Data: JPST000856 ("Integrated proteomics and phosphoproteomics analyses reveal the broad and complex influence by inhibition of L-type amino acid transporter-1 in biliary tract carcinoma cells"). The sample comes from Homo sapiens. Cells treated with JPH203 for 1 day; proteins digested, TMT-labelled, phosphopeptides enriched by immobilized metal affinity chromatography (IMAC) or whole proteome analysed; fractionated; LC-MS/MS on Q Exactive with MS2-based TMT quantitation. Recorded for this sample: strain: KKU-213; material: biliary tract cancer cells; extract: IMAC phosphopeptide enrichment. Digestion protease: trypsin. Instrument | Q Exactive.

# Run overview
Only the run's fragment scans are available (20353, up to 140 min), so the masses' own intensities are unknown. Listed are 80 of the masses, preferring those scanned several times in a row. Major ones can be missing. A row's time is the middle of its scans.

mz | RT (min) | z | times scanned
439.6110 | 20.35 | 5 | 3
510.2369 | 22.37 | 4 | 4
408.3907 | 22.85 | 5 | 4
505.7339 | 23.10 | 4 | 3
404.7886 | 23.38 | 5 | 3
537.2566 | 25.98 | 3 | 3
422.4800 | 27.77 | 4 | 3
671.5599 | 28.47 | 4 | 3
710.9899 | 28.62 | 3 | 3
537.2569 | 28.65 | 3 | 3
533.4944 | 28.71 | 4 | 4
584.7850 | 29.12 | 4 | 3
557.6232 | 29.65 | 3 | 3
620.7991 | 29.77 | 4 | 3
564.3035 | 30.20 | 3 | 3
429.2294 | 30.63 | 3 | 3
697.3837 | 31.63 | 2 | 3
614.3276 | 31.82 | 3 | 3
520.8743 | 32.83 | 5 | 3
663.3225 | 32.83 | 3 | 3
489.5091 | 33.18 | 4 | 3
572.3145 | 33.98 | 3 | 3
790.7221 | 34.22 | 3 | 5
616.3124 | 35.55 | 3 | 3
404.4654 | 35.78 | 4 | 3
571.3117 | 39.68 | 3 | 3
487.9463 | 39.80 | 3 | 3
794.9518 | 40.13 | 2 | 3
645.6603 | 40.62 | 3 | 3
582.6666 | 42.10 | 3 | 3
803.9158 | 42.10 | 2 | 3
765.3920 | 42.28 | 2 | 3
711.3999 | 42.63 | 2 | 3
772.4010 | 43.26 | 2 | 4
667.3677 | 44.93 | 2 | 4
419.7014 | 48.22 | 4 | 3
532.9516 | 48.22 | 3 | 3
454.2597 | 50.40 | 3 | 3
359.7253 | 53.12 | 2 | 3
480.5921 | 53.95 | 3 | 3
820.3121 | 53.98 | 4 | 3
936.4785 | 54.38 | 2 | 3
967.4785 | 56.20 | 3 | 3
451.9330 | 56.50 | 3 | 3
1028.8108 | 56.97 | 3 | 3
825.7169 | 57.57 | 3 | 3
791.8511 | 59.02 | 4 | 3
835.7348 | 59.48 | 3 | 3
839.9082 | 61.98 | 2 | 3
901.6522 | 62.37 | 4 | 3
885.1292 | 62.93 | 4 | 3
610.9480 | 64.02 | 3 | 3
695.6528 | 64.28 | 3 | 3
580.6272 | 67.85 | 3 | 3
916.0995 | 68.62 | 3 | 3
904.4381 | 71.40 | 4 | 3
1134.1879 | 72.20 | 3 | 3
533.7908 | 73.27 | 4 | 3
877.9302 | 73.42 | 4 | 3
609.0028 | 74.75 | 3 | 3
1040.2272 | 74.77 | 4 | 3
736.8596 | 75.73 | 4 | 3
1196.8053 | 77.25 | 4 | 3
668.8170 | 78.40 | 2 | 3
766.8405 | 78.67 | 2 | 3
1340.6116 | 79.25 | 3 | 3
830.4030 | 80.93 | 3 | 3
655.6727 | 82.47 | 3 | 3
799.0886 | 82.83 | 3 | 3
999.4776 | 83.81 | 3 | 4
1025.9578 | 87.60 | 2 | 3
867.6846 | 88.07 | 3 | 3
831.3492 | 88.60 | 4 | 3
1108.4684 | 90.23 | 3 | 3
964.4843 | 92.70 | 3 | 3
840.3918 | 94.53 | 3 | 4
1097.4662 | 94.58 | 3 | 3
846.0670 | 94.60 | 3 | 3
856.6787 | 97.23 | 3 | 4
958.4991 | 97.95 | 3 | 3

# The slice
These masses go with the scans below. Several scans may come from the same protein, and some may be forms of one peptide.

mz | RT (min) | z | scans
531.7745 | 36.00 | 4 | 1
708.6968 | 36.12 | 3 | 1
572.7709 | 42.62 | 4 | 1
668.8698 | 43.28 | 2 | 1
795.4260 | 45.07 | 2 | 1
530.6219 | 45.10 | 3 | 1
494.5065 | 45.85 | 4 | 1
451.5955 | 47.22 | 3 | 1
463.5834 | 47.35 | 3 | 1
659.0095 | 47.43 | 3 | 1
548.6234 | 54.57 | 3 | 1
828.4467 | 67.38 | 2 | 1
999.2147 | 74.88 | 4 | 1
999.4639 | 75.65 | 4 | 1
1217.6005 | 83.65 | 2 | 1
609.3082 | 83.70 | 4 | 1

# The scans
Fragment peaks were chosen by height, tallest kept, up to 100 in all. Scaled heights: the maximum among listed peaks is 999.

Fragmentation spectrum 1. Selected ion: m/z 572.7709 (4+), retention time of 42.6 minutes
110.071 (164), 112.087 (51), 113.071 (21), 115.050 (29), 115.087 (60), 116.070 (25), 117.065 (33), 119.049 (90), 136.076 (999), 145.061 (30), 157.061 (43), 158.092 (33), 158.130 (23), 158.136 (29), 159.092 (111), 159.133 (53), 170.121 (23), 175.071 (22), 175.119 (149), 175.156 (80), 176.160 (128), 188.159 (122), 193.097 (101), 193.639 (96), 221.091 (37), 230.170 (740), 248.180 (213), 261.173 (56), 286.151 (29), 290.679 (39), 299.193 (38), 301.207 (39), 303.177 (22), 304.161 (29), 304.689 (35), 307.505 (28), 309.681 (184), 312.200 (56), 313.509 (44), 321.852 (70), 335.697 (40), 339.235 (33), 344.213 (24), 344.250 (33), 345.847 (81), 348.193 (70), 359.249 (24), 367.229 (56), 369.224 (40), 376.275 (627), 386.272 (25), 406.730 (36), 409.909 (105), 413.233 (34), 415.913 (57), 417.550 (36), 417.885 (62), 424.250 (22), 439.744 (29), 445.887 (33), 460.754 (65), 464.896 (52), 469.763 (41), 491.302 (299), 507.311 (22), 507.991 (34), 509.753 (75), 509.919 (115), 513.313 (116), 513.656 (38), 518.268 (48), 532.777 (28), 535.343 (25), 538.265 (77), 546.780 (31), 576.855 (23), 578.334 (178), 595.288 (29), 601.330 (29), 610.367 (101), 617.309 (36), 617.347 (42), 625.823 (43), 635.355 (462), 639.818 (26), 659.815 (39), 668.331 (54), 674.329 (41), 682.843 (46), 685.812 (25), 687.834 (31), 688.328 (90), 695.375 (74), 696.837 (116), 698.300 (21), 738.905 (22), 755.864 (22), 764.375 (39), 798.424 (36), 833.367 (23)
Marked peaks:
376.275  y1+
491.302  y2+
578.334  y3+
635.355  y4+
798.424  y5+
367.229  b1+
424.250  b2+
290.679  b3++
695.375  b4+
348.193  b4++
359.249  y1-NH3+
617.347  y4-H2O+
460.754  b6-H3PO4++
518.268  b7-H3PO4++
546.780  b8-H3PO4++
639.818  b9-H3PO4++
668.331  b10-H3PO4++
696.837  b11-H3PO4++
339.235  a1+
115.050  int GG
117.065  int GS-CO
145.061  int GS
193.097  int GY-CO
221.091  int GY
110.071  imm H
112.087  imm R-NH3
136.076  imm Y
159.092  imm W
230.170  intact tag
Likeliest peptide: [+229.1629]-HGRDS[+79.9663]RDGWGGYGSDK[+229.1629]
Match probability: 99%
Source protein: Scaffold attachment factor B1 (SAFB, Q15424) (or a close relative)

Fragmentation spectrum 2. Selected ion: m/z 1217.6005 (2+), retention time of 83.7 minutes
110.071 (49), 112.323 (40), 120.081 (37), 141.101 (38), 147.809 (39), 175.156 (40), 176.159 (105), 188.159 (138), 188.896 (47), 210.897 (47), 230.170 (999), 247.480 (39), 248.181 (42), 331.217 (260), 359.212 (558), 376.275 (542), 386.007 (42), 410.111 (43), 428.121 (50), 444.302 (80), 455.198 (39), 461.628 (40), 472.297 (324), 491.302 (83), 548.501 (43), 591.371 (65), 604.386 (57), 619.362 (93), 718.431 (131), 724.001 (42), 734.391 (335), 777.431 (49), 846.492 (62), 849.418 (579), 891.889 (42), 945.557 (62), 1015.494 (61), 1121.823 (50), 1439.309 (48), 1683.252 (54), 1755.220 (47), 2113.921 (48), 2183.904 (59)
Marked peaks:
376.275  y1+
491.302  y2+
604.386  y3+
718.431  y4+
846.492  y5+
945.557  y6+
359.212  b1+
472.297  b2+
619.362  b3+
734.391  b4+
849.418  b5+
1015.494  b7-H3PO4+
331.217  a1+
444.302  a2+
591.371  a3+
410.111  int PS[+79.9663]Y-H2O
428.121  int PS[+79.9663]Y
120.081  imm F
230.170  intact tag
Likeliest peptide: [+229.1629]-ELFDDPS[+79.9663]YVNVQNLDK[+229.1629]
Match probability: 60%
Alternative assignments: [+229.1629]-ELFDDPSY[+79.9663]VNVQNLDK[+229.1629], 35%
The peaks do not settle the modification site.
Source protein: SHC-transforming protein 1 (SHC1, P29353)

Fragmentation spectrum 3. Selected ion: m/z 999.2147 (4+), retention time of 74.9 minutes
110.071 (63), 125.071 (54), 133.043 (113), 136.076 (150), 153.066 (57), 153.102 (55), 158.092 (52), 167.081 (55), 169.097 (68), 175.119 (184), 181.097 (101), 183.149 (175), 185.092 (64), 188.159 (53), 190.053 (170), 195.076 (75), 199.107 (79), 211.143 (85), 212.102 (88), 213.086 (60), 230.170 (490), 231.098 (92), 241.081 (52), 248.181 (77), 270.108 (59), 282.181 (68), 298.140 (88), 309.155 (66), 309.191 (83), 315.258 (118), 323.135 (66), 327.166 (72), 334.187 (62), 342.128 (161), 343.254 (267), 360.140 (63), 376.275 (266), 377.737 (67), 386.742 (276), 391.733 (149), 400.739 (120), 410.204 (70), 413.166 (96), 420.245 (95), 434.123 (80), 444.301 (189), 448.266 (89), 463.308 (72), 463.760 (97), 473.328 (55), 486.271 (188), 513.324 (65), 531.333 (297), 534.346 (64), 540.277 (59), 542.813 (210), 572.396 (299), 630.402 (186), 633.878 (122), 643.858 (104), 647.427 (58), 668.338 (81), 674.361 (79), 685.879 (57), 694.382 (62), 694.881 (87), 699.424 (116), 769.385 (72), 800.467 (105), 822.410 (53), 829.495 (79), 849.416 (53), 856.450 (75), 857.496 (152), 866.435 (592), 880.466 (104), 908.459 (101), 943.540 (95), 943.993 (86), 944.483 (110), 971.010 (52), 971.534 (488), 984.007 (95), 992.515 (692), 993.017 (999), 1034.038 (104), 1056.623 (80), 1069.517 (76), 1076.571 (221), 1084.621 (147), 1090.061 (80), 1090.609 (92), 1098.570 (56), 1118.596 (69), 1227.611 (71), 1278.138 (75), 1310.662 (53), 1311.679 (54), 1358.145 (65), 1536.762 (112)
Marked peaks:
175.119  y1+
540.277  y4+
668.338  y5+
769.385  y6+
866.435  y7+
1076.571  y9+
1310.662  y11+
1536.762  y13+
943.993  y16++
992.515  y17++
343.254  b1+
444.301  b2+
531.333  b3+
630.402  b4+
1069.517  b8+
158.092  y1-NH3+
849.416  y7-NH3+
984.007  y17-NH3++
1034.038  y18-H3PO4++
513.324  b3-H2O+
699.424  b5-H3PO4+
800.467  b6-H3PO4+
857.496  b7-H3PO4+
971.534  b8-H3PO4+
1084.621  b9-H3PO4+
315.258  a1+
298.140  int PEA
309.155  int PTQ-H2O
327.166  int PTQ
342.128  int TEE-H2O
360.140  int TEE
448.266  int PPPR
674.361  int PPPRPE
133.043  imm C(cam)
136.076  imm Y
230.170  intact tag
993.017  y17++ M+1
Likeliest peptide: [+229.1629]-ITSVS[+79.9663]TGNLC[+57.0215]TEEQT[+79.9663]PPPRPEAYPIPTQTYTR
Match probability: 65%
Alternative assignments: [+229.1629]-ITSVST[+79.9663]GNLC[+57.0215]TEEQT[+79.9663]PPPRPEAYPIPTQTYTR, 30%
The peaks do not settle the modification site.
Source protein: Afadin (AFDN, P55196)

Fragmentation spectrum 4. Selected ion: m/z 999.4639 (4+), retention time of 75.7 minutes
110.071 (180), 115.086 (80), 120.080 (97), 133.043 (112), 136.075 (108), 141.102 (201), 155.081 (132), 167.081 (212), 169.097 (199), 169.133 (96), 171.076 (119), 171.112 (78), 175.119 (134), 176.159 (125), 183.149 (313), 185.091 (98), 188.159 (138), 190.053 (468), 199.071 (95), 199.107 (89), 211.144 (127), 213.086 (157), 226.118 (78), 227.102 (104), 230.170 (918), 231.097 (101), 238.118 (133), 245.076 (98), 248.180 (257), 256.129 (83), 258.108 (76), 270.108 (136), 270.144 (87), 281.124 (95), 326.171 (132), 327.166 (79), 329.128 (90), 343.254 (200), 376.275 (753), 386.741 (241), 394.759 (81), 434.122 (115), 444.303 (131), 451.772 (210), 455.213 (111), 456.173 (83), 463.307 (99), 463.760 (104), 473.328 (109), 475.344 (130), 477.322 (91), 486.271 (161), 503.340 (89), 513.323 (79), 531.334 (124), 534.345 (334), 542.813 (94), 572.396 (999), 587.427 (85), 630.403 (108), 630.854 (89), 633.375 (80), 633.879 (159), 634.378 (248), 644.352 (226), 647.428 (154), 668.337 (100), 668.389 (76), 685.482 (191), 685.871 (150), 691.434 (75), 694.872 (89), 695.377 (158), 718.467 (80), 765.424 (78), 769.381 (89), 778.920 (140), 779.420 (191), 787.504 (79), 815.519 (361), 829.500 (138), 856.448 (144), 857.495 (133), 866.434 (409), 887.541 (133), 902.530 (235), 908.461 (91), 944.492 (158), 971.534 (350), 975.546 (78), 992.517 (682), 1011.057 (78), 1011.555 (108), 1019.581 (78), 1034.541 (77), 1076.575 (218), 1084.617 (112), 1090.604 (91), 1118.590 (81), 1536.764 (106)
Marked peaks:
175.119  y1+
668.337  y5+
769.381  y6+
866.434  y7+
1076.575  y9+
1536.764  y13+
992.517  y17++
343.254  b1+
444.303  b2+
531.334  b3+
630.403  b4+
513.323  b3-H2O+
857.495  b7-H3PO4+
971.534  b8-H3PO4+
1084.617  b9-H3PO4+
503.340  a3+
133.043  imm C(cam)
136.075  imm Y
230.170  intact tag
Likeliest peptide: [+229.1629]-ITSVS[+79.9663]TGNLC[+57.0215]TEEQT[+79.9663]PPPRPEAYPIPTQTYTR selected as M+1
Match probability: 50%
Alternative assignments: [+229.1629]-ITSVST[+79.9663]GNLC[+57.0215]TEEQT[+79.9663]PPPRPEAYPIPTQTYTR selected as M+1, 20%; [+229.1629]-ITSVS[+79.9663]TGNLC[+57.0215]T[+79.9663]EEQTPPPRPEAYPIPTQTYTR selected as M+1, 10%; [+229.1629]-ITSVST[+79.9663]GNLC[+57.0215]T[+79.9663]EEQTPPPRPEAYPIPTQTYTR selected as M+1, 5%
The peaks do not settle the modification site.
Source protein: Afadin (AFDN, P55196)

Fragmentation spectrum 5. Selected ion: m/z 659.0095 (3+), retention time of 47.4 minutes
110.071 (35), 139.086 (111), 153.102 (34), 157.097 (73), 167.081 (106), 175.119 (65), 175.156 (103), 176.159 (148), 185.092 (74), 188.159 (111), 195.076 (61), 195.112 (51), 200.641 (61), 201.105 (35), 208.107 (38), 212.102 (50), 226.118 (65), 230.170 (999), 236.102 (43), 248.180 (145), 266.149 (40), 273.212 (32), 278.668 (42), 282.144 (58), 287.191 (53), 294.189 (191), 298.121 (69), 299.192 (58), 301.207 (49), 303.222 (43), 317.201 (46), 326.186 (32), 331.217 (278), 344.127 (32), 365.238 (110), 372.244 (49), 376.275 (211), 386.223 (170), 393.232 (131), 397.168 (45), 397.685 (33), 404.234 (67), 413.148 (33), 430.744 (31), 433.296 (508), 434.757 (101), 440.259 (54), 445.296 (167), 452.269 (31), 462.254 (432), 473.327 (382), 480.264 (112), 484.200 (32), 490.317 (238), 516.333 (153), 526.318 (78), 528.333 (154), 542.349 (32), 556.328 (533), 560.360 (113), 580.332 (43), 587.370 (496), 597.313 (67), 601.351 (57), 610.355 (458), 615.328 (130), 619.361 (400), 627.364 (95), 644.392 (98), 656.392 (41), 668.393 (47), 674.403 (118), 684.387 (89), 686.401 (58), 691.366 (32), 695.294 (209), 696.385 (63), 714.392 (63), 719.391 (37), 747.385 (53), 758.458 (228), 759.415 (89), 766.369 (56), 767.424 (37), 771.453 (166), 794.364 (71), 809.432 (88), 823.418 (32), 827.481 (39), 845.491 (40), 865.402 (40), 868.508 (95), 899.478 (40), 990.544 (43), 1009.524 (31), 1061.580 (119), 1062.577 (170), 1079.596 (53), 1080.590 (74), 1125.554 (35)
Marked peaks:
376.275  y1+
433.296  y2+
490.317  y3+
587.370  y4+
294.189  y4++
674.403  y5+
771.453  y6+
868.508  y7+
434.757  y7++
317.201  b1+
484.200  b2+
695.294  b4+
794.364  b5+
865.402  b6+
656.392  y5-H2O+
386.223  b2-H3PO4+
597.313  b4-H3PO4+
696.385  b5-H3PO4+
767.424  b6-H3PO4+
1009.524  b8-H3PO4+
766.369  a5+
212.102  int PGG
282.144  int PPS
230.170  intact tag
Likeliest peptide: [+229.1629]-SS[+79.9663]PNVANQPPSPGGK[+229.1629]
Match probability: 95%
Source protein: Afadin (AFDN, P55196)

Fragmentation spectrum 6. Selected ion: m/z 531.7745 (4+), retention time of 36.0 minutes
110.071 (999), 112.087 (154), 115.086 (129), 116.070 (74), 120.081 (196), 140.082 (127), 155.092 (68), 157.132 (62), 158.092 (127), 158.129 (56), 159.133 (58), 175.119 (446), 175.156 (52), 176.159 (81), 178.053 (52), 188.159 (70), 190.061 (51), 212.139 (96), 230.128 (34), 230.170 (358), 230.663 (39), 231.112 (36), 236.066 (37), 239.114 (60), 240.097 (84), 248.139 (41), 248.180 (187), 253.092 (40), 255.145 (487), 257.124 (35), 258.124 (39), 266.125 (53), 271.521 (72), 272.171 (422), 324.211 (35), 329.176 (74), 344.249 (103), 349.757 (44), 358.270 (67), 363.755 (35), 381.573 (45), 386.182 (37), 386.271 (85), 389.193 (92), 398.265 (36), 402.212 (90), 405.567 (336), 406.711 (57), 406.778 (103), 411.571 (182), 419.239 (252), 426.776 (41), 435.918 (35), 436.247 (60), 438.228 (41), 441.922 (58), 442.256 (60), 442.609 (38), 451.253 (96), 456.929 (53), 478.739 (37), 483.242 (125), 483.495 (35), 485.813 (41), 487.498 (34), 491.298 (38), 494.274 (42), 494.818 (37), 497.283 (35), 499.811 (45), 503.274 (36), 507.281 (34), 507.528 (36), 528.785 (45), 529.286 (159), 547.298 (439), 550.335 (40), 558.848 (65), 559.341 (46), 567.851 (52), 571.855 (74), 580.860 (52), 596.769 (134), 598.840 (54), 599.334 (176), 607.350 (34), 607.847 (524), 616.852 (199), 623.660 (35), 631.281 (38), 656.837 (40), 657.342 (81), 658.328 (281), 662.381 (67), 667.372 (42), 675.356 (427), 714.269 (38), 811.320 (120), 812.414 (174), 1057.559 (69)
Marked peaks:
175.119  y1+
272.171  y2+
419.239  y3+
547.298  y4+
675.356  y5+
812.414  y6+
406.711  y6++
386.271  b1+
656.837  b7++
438.228  b7+++
158.092  y1-NH3+
255.145  y2-NH3+
402.212  y3-NH3+
529.286  y4-H2O+
658.328  y5-NH3+
363.755  b2-NH3++
406.778  b3-H3PO4++
499.811  b5-H3PO4++
550.335  b6-H3PO4++
607.847  b7-H3PO4++
507.281  precursor-H3PO4++++
253.092  int DH
257.124  int QQ
266.125  int HQ
110.071  imm H
112.087  imm R-NH3
120.081  imm F
230.170  intact tag
507.528  precursor-H3PO4++++ M+1
Likeliest peptide: [+229.1629]-RK[+229.1629]S[+79.9663]GETDHQQFPR
Match probability: 98%
Source protein: Ankyrin repeat domain-containing protein 26 (ANKRD26, Q9UPS8)

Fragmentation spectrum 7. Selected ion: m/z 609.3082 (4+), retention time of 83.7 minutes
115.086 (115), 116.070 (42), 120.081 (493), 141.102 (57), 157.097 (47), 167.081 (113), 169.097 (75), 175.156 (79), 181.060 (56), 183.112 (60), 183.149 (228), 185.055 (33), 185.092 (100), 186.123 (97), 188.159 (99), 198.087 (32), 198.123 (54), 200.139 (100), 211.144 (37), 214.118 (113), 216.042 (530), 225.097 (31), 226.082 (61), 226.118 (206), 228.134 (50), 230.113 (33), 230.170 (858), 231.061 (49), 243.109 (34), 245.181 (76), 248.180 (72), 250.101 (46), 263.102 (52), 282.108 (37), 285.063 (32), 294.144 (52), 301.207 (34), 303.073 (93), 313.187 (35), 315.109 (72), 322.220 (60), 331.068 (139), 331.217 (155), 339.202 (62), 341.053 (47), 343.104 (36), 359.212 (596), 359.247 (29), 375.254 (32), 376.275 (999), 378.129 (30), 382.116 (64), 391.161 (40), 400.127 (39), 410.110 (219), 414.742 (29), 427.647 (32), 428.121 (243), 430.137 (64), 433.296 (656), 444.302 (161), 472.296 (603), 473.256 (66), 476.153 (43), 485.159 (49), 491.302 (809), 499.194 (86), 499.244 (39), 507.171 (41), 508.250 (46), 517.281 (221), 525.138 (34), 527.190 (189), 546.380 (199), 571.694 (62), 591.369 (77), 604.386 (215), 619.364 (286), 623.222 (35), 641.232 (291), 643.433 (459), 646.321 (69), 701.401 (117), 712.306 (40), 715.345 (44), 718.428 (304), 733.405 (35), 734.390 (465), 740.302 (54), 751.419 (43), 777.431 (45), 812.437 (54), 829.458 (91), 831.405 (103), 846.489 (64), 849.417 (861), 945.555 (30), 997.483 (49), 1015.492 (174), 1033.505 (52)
Marked peaks:
376.275  y1+
491.302  y2+
604.386  y3+
718.428  y4+
846.489  y5+
945.555  y6+
359.212  b1+
472.296  b2+
619.364  b3+
734.390  b4+
849.417  b5+
359.247  y1-NH3+
701.401  y4-NH3+
829.458  y5-NH3+
414.742  y5-H2O++
831.405  b5-H2O+
1015.492  b7-H3PO4+
331.217  a1+
444.302  a2+
591.369  a3+
186.123  int VN-CO
200.139  int VQ-CO
214.118  int VN
228.134  int VQ
231.061  int DD
243.109  int QN
263.102  int FD
303.073  int S[+79.9663]Y-CO
313.187  int VNV
331.068  int S[+79.9663]Y
378.129  int FDD
410.110  int PS[+79.9663]Y-H2O
428.121  int PS[+79.9663]Y
430.137  int S[+79.9663]YV
527.190  int PS[+79.9663]YV
641.232  int PS[+79.9663]YVN
740.302  int PS[+79.9663]YVNV
120.081  imm F
230.170  intact tag
Likeliest peptide: [+229.1629]-ELFDDPS[+79.9663]YVNVQNLDK[+229.1629]
Match probability: 50%
Alternative assignments: [+229.1629]-ELFDDPSY[+79.9663]VNVQNLDK[+229.1629], 40%
The peaks do not settle the modification site.
Source protein: SHC-transforming protein 1 (SHC1, P29353)

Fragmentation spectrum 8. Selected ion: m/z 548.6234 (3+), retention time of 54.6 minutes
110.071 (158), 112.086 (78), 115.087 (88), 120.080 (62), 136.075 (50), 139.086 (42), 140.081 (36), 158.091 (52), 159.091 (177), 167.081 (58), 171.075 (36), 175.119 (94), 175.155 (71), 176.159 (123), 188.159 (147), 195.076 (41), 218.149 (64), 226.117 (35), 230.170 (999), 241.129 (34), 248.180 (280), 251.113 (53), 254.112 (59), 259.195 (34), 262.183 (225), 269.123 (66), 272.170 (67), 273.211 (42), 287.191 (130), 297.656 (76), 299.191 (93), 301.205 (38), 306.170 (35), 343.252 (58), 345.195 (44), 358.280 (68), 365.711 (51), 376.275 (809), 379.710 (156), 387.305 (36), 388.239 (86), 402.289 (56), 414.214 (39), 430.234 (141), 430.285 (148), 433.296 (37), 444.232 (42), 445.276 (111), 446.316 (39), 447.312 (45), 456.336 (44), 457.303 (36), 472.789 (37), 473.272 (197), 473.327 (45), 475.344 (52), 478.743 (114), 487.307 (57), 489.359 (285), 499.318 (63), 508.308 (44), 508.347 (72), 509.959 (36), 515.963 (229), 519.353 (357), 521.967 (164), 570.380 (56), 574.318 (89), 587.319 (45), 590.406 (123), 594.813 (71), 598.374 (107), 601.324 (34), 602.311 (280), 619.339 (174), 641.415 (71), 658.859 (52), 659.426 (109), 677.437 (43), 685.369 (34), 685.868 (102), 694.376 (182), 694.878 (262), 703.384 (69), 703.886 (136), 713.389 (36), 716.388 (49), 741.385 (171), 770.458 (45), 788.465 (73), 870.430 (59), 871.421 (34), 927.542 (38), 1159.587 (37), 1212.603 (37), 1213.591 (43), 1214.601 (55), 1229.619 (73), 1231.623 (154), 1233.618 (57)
Marked peaks:
376.275  y1+
489.359  y2+
590.406  y3+
287.191  b1+
473.272  b2+
602.311  b3+
379.710  b4++
444.232  b5++
659.426  y4-H3PO4+
788.465  y5-H3PO4+
472.789  y6-H3PO4++
741.385  b4-NH3+
870.430  b5-NH3+
478.743  b6-H3PO4++
259.195  a1+
445.276  a2+
574.318  a3+
515.963  precursor-H3PO4+++
112.086  imm R-NH3
159.091  imm W
230.170  intact tag
Likeliest peptide: [+229.1629]-GWERES[+79.9663]TIK[+229.1629]
Match probability: 99%
Source protein: Metalloreductase STEAP3 (STEAP3, Q658P3)

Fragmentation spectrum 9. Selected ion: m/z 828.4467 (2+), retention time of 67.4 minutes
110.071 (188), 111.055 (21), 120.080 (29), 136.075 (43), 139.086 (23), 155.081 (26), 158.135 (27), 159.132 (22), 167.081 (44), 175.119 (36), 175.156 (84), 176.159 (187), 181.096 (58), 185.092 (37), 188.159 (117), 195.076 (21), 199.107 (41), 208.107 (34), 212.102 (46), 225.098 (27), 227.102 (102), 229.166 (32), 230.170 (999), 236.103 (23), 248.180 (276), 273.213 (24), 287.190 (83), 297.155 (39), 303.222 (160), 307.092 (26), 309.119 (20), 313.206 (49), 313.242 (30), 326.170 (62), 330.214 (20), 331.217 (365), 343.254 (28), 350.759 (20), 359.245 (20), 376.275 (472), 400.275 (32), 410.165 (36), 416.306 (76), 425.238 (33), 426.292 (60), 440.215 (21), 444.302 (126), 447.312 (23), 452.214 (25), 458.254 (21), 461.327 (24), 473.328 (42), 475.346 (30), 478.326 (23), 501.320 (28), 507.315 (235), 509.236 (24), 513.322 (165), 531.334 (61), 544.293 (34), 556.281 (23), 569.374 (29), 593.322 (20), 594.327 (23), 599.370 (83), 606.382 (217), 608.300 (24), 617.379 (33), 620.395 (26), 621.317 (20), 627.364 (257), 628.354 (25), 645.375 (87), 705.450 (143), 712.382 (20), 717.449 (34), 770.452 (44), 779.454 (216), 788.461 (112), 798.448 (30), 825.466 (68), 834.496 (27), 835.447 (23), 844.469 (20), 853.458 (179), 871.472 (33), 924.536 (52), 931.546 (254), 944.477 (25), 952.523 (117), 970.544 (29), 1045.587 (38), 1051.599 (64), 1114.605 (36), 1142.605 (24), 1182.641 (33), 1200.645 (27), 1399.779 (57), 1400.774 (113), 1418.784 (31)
Marked peaks:
376.275  y1+
507.315  y2+
606.382  y3+
705.450  y4+
834.496  y5+
931.546  y6+
1045.587  y7+
331.217  b1+
444.302  b2+
359.245  y1-NH3+
1114.605  y8-H3PO4+
426.292  b2-H2O+
513.322  b3-H3PO4+
627.364  b4-H3PO4+
853.458  b6-H3PO4+
952.523  b7-H3PO4+
1051.599  b8-H3PO4+
1182.641  b9-H3PO4+
303.222  a1+
416.306  a2+
779.454  precursor-H3PO4++
199.107  int PE-CO
212.102  int NP
227.102  int PE
326.170  int PEV
425.238  int PEVV
440.215  int NPEV
556.281  int PEVVM
230.170  intact tag
Likeliest peptide: [+229.1629]-TIS[+79.9663]NPEVVMK[+229.1629]
Match probability: 99%
Source protein: Afadin (AFDN, P55196)

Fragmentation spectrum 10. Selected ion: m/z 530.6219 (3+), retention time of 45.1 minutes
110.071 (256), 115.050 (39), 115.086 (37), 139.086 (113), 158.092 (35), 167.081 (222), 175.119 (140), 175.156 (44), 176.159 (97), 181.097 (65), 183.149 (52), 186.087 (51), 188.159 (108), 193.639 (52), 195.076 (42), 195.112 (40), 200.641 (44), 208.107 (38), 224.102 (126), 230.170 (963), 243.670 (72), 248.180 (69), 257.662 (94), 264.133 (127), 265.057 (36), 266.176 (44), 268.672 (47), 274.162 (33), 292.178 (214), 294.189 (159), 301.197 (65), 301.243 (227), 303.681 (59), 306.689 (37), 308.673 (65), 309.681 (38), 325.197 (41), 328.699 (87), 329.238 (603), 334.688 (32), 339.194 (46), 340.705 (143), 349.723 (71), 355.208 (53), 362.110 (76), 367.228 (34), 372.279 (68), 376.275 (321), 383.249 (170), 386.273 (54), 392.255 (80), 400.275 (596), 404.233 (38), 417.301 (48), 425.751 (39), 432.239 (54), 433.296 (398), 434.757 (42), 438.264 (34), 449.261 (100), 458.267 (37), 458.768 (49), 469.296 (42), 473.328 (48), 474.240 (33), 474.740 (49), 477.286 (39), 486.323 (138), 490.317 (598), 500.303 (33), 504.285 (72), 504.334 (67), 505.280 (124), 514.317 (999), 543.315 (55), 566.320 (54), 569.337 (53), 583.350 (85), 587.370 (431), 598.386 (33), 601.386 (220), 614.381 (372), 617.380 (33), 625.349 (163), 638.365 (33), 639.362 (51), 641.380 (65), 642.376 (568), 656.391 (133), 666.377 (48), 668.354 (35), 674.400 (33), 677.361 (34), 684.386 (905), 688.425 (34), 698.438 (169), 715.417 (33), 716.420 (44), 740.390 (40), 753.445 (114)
Relative to scan 5, the neutral mass is about 385.16 Da lighter. The peaks in common include scan 5's y1+, y2+, y3+, y4+ and y4++.
Marked peaks:
376.275  y1+
433.296  y2+
490.317  y3+
587.370  y4+
294.189  y4++
474.740  y7++
329.238  b1+
400.275  b2+
514.317  b3+
642.376  b4+
656.391  y5-H3PO4+
328.699  y5-H3PO4++
753.445  y6-H3PO4+
425.751  y7-H3PO4++
625.349  b4-NH3+
301.243  a1+
372.279  a2+
486.323  a3+
614.381  a4+
115.050  int GG
158.092  int AN-CO
186.087  int AN
195.112  int PP
265.057  int PS[+79.9663]
362.110  int PPS[+79.9663]
230.170  intact tag
Likeliest peptide: [+229.1629]-VANQPPS[+79.9663]PGGK[+229.1629]
Match probability: 99%
Source protein: Afadin (AFDN, P55196)

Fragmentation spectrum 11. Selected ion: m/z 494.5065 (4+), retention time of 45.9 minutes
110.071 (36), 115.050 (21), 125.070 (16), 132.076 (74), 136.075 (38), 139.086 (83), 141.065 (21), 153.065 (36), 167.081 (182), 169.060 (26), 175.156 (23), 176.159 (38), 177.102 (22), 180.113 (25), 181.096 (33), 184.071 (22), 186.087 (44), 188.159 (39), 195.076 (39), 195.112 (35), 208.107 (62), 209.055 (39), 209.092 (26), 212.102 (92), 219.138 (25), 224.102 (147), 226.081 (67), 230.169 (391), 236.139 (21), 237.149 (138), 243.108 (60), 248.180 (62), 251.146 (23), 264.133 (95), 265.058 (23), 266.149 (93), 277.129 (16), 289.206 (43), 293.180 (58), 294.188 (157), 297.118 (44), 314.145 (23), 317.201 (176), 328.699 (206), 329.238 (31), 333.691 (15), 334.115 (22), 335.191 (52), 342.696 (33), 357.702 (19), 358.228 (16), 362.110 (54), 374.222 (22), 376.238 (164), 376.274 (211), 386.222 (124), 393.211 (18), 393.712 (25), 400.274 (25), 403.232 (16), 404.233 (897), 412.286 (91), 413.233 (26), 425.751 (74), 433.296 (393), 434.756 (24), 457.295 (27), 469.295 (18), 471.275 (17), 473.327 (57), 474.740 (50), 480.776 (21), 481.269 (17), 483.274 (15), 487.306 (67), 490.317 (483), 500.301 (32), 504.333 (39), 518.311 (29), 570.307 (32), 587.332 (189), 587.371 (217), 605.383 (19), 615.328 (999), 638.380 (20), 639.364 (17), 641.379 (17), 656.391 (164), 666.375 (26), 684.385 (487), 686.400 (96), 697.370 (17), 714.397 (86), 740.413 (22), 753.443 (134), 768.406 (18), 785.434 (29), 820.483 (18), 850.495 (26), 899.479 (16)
Same neutral mass as scan 5, in a different charge state, but 2 min earlier. A modification may sit on another residue here, which would move the fragments between the two sites. Recurring here: that scan's b1+, y1+, y2+, y3+, y4+ and y4++.
Marked peaks:
376.274  y1+
433.296  y2+
490.317  y3+
587.371  y4+
294.188  y4++
474.740  y7++
317.201  b1+
404.233  b2+
615.328  b4+
714.397  b5+
785.434  b6+
899.479  b7+
237.149  y3-NH3++
656.391  y5-H3PO4+
328.699  y5-H3PO4++
753.443  y6-H3PO4+
850.495  y7-H3PO4+
425.751  y7-H3PO4++
386.222  b2-H2O+
483.274  b3-H2O+
697.370  b5-NH3+
768.406  b6-NH3+
289.206  a1+
376.238  a2+
587.332  a4+
686.400  a5+
115.050  int GG
186.087  int AN
195.112  int PP
212.102  int PN
243.108  int NQ
265.058  int PS[+79.9663]
314.145  int ANQ
362.110  int PPS[+79.9663]
230.169  intact tag
Likeliest peptide: [+229.1629]-SSPNVANQPPS[+79.9663]PGGK[+229.1629]
Match probability: 99%
Source protein: Afadin (AFDN, P55196)

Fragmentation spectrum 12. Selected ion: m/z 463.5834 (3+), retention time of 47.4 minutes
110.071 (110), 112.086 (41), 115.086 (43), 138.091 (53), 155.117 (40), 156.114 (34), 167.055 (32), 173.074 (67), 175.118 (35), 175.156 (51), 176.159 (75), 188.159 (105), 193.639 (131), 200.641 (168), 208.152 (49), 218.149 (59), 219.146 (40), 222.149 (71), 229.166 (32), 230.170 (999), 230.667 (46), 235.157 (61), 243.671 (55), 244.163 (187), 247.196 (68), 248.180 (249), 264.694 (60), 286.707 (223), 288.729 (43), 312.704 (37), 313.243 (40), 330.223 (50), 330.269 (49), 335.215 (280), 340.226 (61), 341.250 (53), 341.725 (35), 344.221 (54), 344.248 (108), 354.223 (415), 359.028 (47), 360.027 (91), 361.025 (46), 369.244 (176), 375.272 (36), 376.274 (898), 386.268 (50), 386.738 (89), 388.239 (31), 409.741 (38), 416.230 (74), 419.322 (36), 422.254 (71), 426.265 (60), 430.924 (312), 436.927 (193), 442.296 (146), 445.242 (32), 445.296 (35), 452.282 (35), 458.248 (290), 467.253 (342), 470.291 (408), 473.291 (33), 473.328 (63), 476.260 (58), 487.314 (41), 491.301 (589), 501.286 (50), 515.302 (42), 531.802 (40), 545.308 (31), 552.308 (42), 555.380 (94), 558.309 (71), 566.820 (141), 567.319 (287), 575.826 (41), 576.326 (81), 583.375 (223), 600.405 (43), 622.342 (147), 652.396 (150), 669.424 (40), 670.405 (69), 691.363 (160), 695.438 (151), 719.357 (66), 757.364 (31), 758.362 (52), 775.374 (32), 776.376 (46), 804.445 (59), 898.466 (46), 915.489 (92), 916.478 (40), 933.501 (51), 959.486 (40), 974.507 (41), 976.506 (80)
Marked peaks:
376.274  y1+
491.301  y2+
622.342  y3+
386.268  b1+
193.639  b1++
487.314  b2+
244.163  b2++
600.405  b3+
473.291  y2-H2O+
691.363  y4-H3PO4+
804.445  y5-H3PO4+
470.291  b2-NH3+
235.157  b2-H2O++
583.375  b3-NH3+
669.424  b4-H3PO4+
335.215  b4-H3PO4++
915.489  b6-H3PO4+
458.248  b6-H3PO4++
430.924  precursor-H3PO4+++
112.086  imm R-NH3
230.170  intact tag
Likeliest peptide: [+229.1629]-RTLS[+79.9663]MDK[+229.1629]
Match probability: 99%
Source protein: ATP-dependent 6-phosphofructokinase, liver type (PFKL, P17858)

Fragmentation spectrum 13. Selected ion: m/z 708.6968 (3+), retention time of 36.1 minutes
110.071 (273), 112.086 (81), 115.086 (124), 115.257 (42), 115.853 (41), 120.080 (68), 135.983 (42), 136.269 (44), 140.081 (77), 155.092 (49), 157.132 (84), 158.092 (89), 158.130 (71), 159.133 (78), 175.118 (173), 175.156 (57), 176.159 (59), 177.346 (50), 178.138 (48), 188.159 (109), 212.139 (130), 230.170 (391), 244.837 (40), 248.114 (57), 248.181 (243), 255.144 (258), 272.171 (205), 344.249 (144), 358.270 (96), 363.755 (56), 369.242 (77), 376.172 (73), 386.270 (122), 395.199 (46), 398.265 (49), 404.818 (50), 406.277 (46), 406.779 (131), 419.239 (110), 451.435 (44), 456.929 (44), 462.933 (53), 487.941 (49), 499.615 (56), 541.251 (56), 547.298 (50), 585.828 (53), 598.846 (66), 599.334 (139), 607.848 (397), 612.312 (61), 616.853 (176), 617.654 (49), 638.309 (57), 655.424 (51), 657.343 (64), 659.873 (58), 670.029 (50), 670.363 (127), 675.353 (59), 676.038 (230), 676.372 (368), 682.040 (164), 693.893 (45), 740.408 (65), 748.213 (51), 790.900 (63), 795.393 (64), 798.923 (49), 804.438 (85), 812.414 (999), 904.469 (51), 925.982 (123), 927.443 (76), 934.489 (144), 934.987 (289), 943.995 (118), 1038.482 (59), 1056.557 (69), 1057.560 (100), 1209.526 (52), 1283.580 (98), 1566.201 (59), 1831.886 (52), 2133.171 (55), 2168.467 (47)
The same neutral mass as scan 6, at another charge and at about the same time. Recurring here: that scan's b1+, y1+, y2+, y3+, y4+, y5+ and y6+.
Marked peaks:
175.118  y1+
272.171  y2+
419.239  y3+
547.298  y4+
675.353  y5+
812.414  y6+
927.443  y7+
386.270  b1+
158.092  y1-NH3+
255.144  y2-NH3+
795.393  y6-NH3+
1283.580  y11-H3PO4+
363.755  b2-NH3++
406.779  b3-H3PO4++
607.848  b7-H3PO4++
676.372  b8-H3PO4++
740.408  b9-H3PO4++
804.438  b10-H3PO4++
676.038  precursor-H3PO4+++
541.251  int HQQF
110.071  imm H
112.086  imm R-NH3
120.080  imm F
230.170  intact tag
Likeliest peptide: [+229.1629]-RK[+229.1629]S[+79.9663]GETDHQQFPR
Match probability: 95%
Source protein: Ankyrin repeat domain-containing protein 26 (ANKRD26, Q9UPS8)

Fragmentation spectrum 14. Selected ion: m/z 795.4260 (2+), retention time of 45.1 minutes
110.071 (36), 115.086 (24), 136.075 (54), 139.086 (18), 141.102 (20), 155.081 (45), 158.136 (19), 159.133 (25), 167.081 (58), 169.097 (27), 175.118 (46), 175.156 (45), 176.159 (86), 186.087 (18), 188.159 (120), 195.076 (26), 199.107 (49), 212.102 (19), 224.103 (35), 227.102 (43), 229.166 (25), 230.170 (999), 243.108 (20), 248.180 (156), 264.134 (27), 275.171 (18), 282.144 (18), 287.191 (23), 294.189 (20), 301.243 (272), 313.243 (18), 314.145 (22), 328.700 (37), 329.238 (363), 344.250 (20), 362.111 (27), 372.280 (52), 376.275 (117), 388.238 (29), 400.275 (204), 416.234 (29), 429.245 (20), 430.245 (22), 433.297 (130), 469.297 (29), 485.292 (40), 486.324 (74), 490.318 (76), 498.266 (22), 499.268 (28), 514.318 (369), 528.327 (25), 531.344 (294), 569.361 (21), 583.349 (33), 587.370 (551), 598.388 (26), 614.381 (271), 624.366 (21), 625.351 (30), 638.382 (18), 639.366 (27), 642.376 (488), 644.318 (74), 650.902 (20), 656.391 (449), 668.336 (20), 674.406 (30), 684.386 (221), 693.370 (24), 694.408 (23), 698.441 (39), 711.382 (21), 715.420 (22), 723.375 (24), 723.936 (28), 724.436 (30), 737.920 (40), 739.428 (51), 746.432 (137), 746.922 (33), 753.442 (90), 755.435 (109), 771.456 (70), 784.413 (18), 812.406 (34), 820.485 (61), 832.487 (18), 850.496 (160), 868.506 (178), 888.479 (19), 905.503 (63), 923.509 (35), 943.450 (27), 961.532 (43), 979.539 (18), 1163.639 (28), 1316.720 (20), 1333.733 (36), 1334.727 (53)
The same neutral mass as scan 10, in a different charge state and at about the same time. The peaks in common include scan 10's b1+, b2+, b3+, b4+, y1+, y2+, y3+ and y4+.
Marked peaks:
376.275  y1+
433.297  y2+
490.318  y3+
587.370  y4+
329.238  b1+
400.275  b2+
514.318  b3+
642.376  b4+
739.428  b5+
569.361  y4-H2O+
656.391  y5-H3PO4+
328.700  y5-H3PO4++
753.442  y6-H3PO4+
850.496  y7-H3PO4+
1163.639  y10-H3PO4+
624.366  b4-H2O+
625.351  b4-NH3+
905.503  b7-H3PO4+
301.243  a1+
372.280  a2+
486.324  a3+
614.381  a4+
746.432  precursor-H3PO4++
155.081  int PG
186.087  int AN
212.102  int PGG
243.108  int NQ
314.145  int ANQ
362.111  int PPS[+79.9663]
230.170  intact tag
Likeliest peptide: [+229.1629]-VANQPPS[+79.9663]PGGK[+229.1629]
Match probability: 99%
Source protein: Afadin (AFDN, P55196)

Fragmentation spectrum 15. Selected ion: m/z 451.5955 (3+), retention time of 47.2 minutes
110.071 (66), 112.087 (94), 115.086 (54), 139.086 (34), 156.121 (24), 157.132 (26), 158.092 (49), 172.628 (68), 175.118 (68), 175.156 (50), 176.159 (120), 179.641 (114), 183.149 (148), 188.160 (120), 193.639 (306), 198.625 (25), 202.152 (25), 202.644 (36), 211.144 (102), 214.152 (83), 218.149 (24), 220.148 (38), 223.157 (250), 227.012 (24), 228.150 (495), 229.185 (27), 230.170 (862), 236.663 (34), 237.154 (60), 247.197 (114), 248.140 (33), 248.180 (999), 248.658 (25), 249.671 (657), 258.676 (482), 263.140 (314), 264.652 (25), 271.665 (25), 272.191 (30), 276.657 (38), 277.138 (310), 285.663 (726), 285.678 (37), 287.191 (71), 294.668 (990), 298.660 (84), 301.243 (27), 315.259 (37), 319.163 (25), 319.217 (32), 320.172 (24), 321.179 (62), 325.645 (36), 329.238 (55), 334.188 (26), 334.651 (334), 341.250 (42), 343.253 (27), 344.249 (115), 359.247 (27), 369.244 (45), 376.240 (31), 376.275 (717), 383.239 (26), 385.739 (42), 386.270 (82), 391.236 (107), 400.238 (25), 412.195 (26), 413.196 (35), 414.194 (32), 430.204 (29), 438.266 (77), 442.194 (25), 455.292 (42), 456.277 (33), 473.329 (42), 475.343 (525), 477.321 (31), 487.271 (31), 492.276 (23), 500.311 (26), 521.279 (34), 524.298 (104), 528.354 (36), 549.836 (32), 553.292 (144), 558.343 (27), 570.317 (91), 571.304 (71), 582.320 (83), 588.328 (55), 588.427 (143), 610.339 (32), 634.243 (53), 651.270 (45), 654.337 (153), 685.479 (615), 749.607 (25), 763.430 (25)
Marked peaks:
376.275  y1+
475.343  y2+
588.427  y3+
685.479  y4+
386.270  b1+
193.639  b1++
277.138  b2++
334.651  b3++
359.247  y1-NH3+
455.292  b2-H3PO4+
228.150  b2-H3PO4++
570.317  b3-H3PO4+
651.270  b3-NH3+
285.663  b3-H3PO4++
325.645  b3-H2O++
334.188  b4-H3PO4++
112.087  imm R-NH3
230.170  intact tag
Likeliest peptide: [+229.1629]-RS[+79.9663]DPLVK[+229.1629]
Match probability: 99%
Source protein: FHF complex subunit HOOK-interacting protein 1B (FHIP1B, Q8N612)

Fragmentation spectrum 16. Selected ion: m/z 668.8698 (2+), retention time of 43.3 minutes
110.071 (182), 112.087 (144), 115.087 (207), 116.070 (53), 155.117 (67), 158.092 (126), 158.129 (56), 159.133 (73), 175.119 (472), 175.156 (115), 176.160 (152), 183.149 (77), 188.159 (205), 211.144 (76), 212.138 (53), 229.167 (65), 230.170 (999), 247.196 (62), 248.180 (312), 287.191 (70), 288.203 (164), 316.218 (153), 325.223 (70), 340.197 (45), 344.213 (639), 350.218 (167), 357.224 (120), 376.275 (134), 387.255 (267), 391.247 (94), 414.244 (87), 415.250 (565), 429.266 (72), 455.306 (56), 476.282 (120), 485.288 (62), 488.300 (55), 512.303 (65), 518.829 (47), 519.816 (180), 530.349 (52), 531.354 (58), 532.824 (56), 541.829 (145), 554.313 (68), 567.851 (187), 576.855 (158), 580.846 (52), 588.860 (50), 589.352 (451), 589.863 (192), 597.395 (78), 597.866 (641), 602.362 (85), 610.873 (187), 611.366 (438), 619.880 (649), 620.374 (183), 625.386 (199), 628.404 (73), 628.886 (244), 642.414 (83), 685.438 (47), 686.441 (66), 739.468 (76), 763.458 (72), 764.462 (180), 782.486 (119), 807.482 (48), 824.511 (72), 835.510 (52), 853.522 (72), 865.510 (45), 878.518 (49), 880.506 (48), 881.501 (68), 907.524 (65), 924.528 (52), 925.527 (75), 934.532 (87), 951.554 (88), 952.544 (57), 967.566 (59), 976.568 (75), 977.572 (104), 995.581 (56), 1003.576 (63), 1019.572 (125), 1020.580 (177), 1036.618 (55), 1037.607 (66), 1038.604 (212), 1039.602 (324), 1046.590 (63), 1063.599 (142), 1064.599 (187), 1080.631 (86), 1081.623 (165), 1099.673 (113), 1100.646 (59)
Marked peaks:
175.119  y1+
288.203  y2+
344.213  b1+
415.250  b2+
512.303  b3+
625.386  b4+
391.247  b5++
158.092  y1-NH3+
357.224  y3-H3PO4+
824.511  y7-H3PO4+
764.462  b5-NH3+
865.510  b6-NH3+
951.554  b7-H3PO4+
476.282  b7-H3PO4++
532.824  b8-H3PO4++
316.218  a1+
387.255  a2+
597.395  a4+
619.880  precursor-H3PO4++
112.087  imm R-NH3
230.170  intact tag
Likeliest peptide: [+229.1629]-NAPLRTS[+79.9663]IR
Match probability: 98%
Source protein: Protein TANC1 (TANC1, Q9C0D5)

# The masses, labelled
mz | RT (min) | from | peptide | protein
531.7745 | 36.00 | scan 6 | [+229.1629]-RK[+229.1629]S[+79.9663]GETDHQQFPR | ANKRD26
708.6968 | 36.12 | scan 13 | [+229.1629]-RK[+229.1629]S[+79.9663]GETDHQQFPR | ANKRD26
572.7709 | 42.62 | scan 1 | [+229.1629]-HGRDS[+79.9663]RDGWGGYGSDK[+229.1629] | SAFB (or a close relative)
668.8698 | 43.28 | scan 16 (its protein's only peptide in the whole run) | [+229.1629]-NAPLRTS[+79.9663]IR | TANC1 (rests on one peptide)
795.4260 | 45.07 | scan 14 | [+229.1629]-VANQPPS[+79.9663]PGGK[+229.1629] | AFDN
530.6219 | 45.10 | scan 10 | [+229.1629]-VANQPPS[+79.9663]PGGK[+229.1629] | AFDN
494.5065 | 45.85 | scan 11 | [+229.1629]-SSPNVANQPPS[+79.9663]PGGK[+229.1629] | AFDN
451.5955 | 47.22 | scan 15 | [+229.1629]-RS[+79.9663]DPLVK[+229.1629] | FHIP1B
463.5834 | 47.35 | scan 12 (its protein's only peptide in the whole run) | [+229.1629]-RTLS[+79.9663]MDK[+229.1629] | PFKL (rests on one peptide)
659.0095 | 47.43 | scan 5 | [+229.1629]-SS[+79.9663]PNVANQPPSPGGK[+229.1629] | AFDN
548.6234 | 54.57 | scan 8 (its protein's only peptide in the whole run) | [+229.1629]-GWERES[+79.9663]TIK[+229.1629] | STEAP3 (rests on one peptide)
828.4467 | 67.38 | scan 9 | [+229.1629]-TIS[+79.9663]NPEVVMK[+229.1629] | AFDN
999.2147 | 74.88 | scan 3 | [+229.1629]-ITSVS[+79.9663]TGNLC[+57.0215]TEEQT[+79.9663]PPPRPEAYPIPTQTYTR (site uncertain) | AFDN
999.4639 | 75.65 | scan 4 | [+229.1629]-ITSVS[+79.9663]TGNLC[+57.0215]TEEQT[+79.9663]PPPRPEAYPIPTQTYTR selected as M+1 (site uncertain) | AFDN
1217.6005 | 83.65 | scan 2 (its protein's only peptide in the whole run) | [+229.1629]-ELFDDPS[+79.9663]YVNVQNLDK[+229.1629] (site uncertain) | SHC1 (rests on one peptide)
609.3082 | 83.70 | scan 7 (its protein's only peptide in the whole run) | [+229.1629]-ELFDDPS[+79.9663]YVNVQNLDK[+229.1629] (site uncertain) | SHC1 (rests on one peptide)

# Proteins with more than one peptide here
- Scans 3, 4, 5, 9, 10, 11 and 14: 4 peptides of Afadin (AFDN, P55196). These scans cover residues 214-223, 1172-1186 and 1197-1228 of its 1824 residues.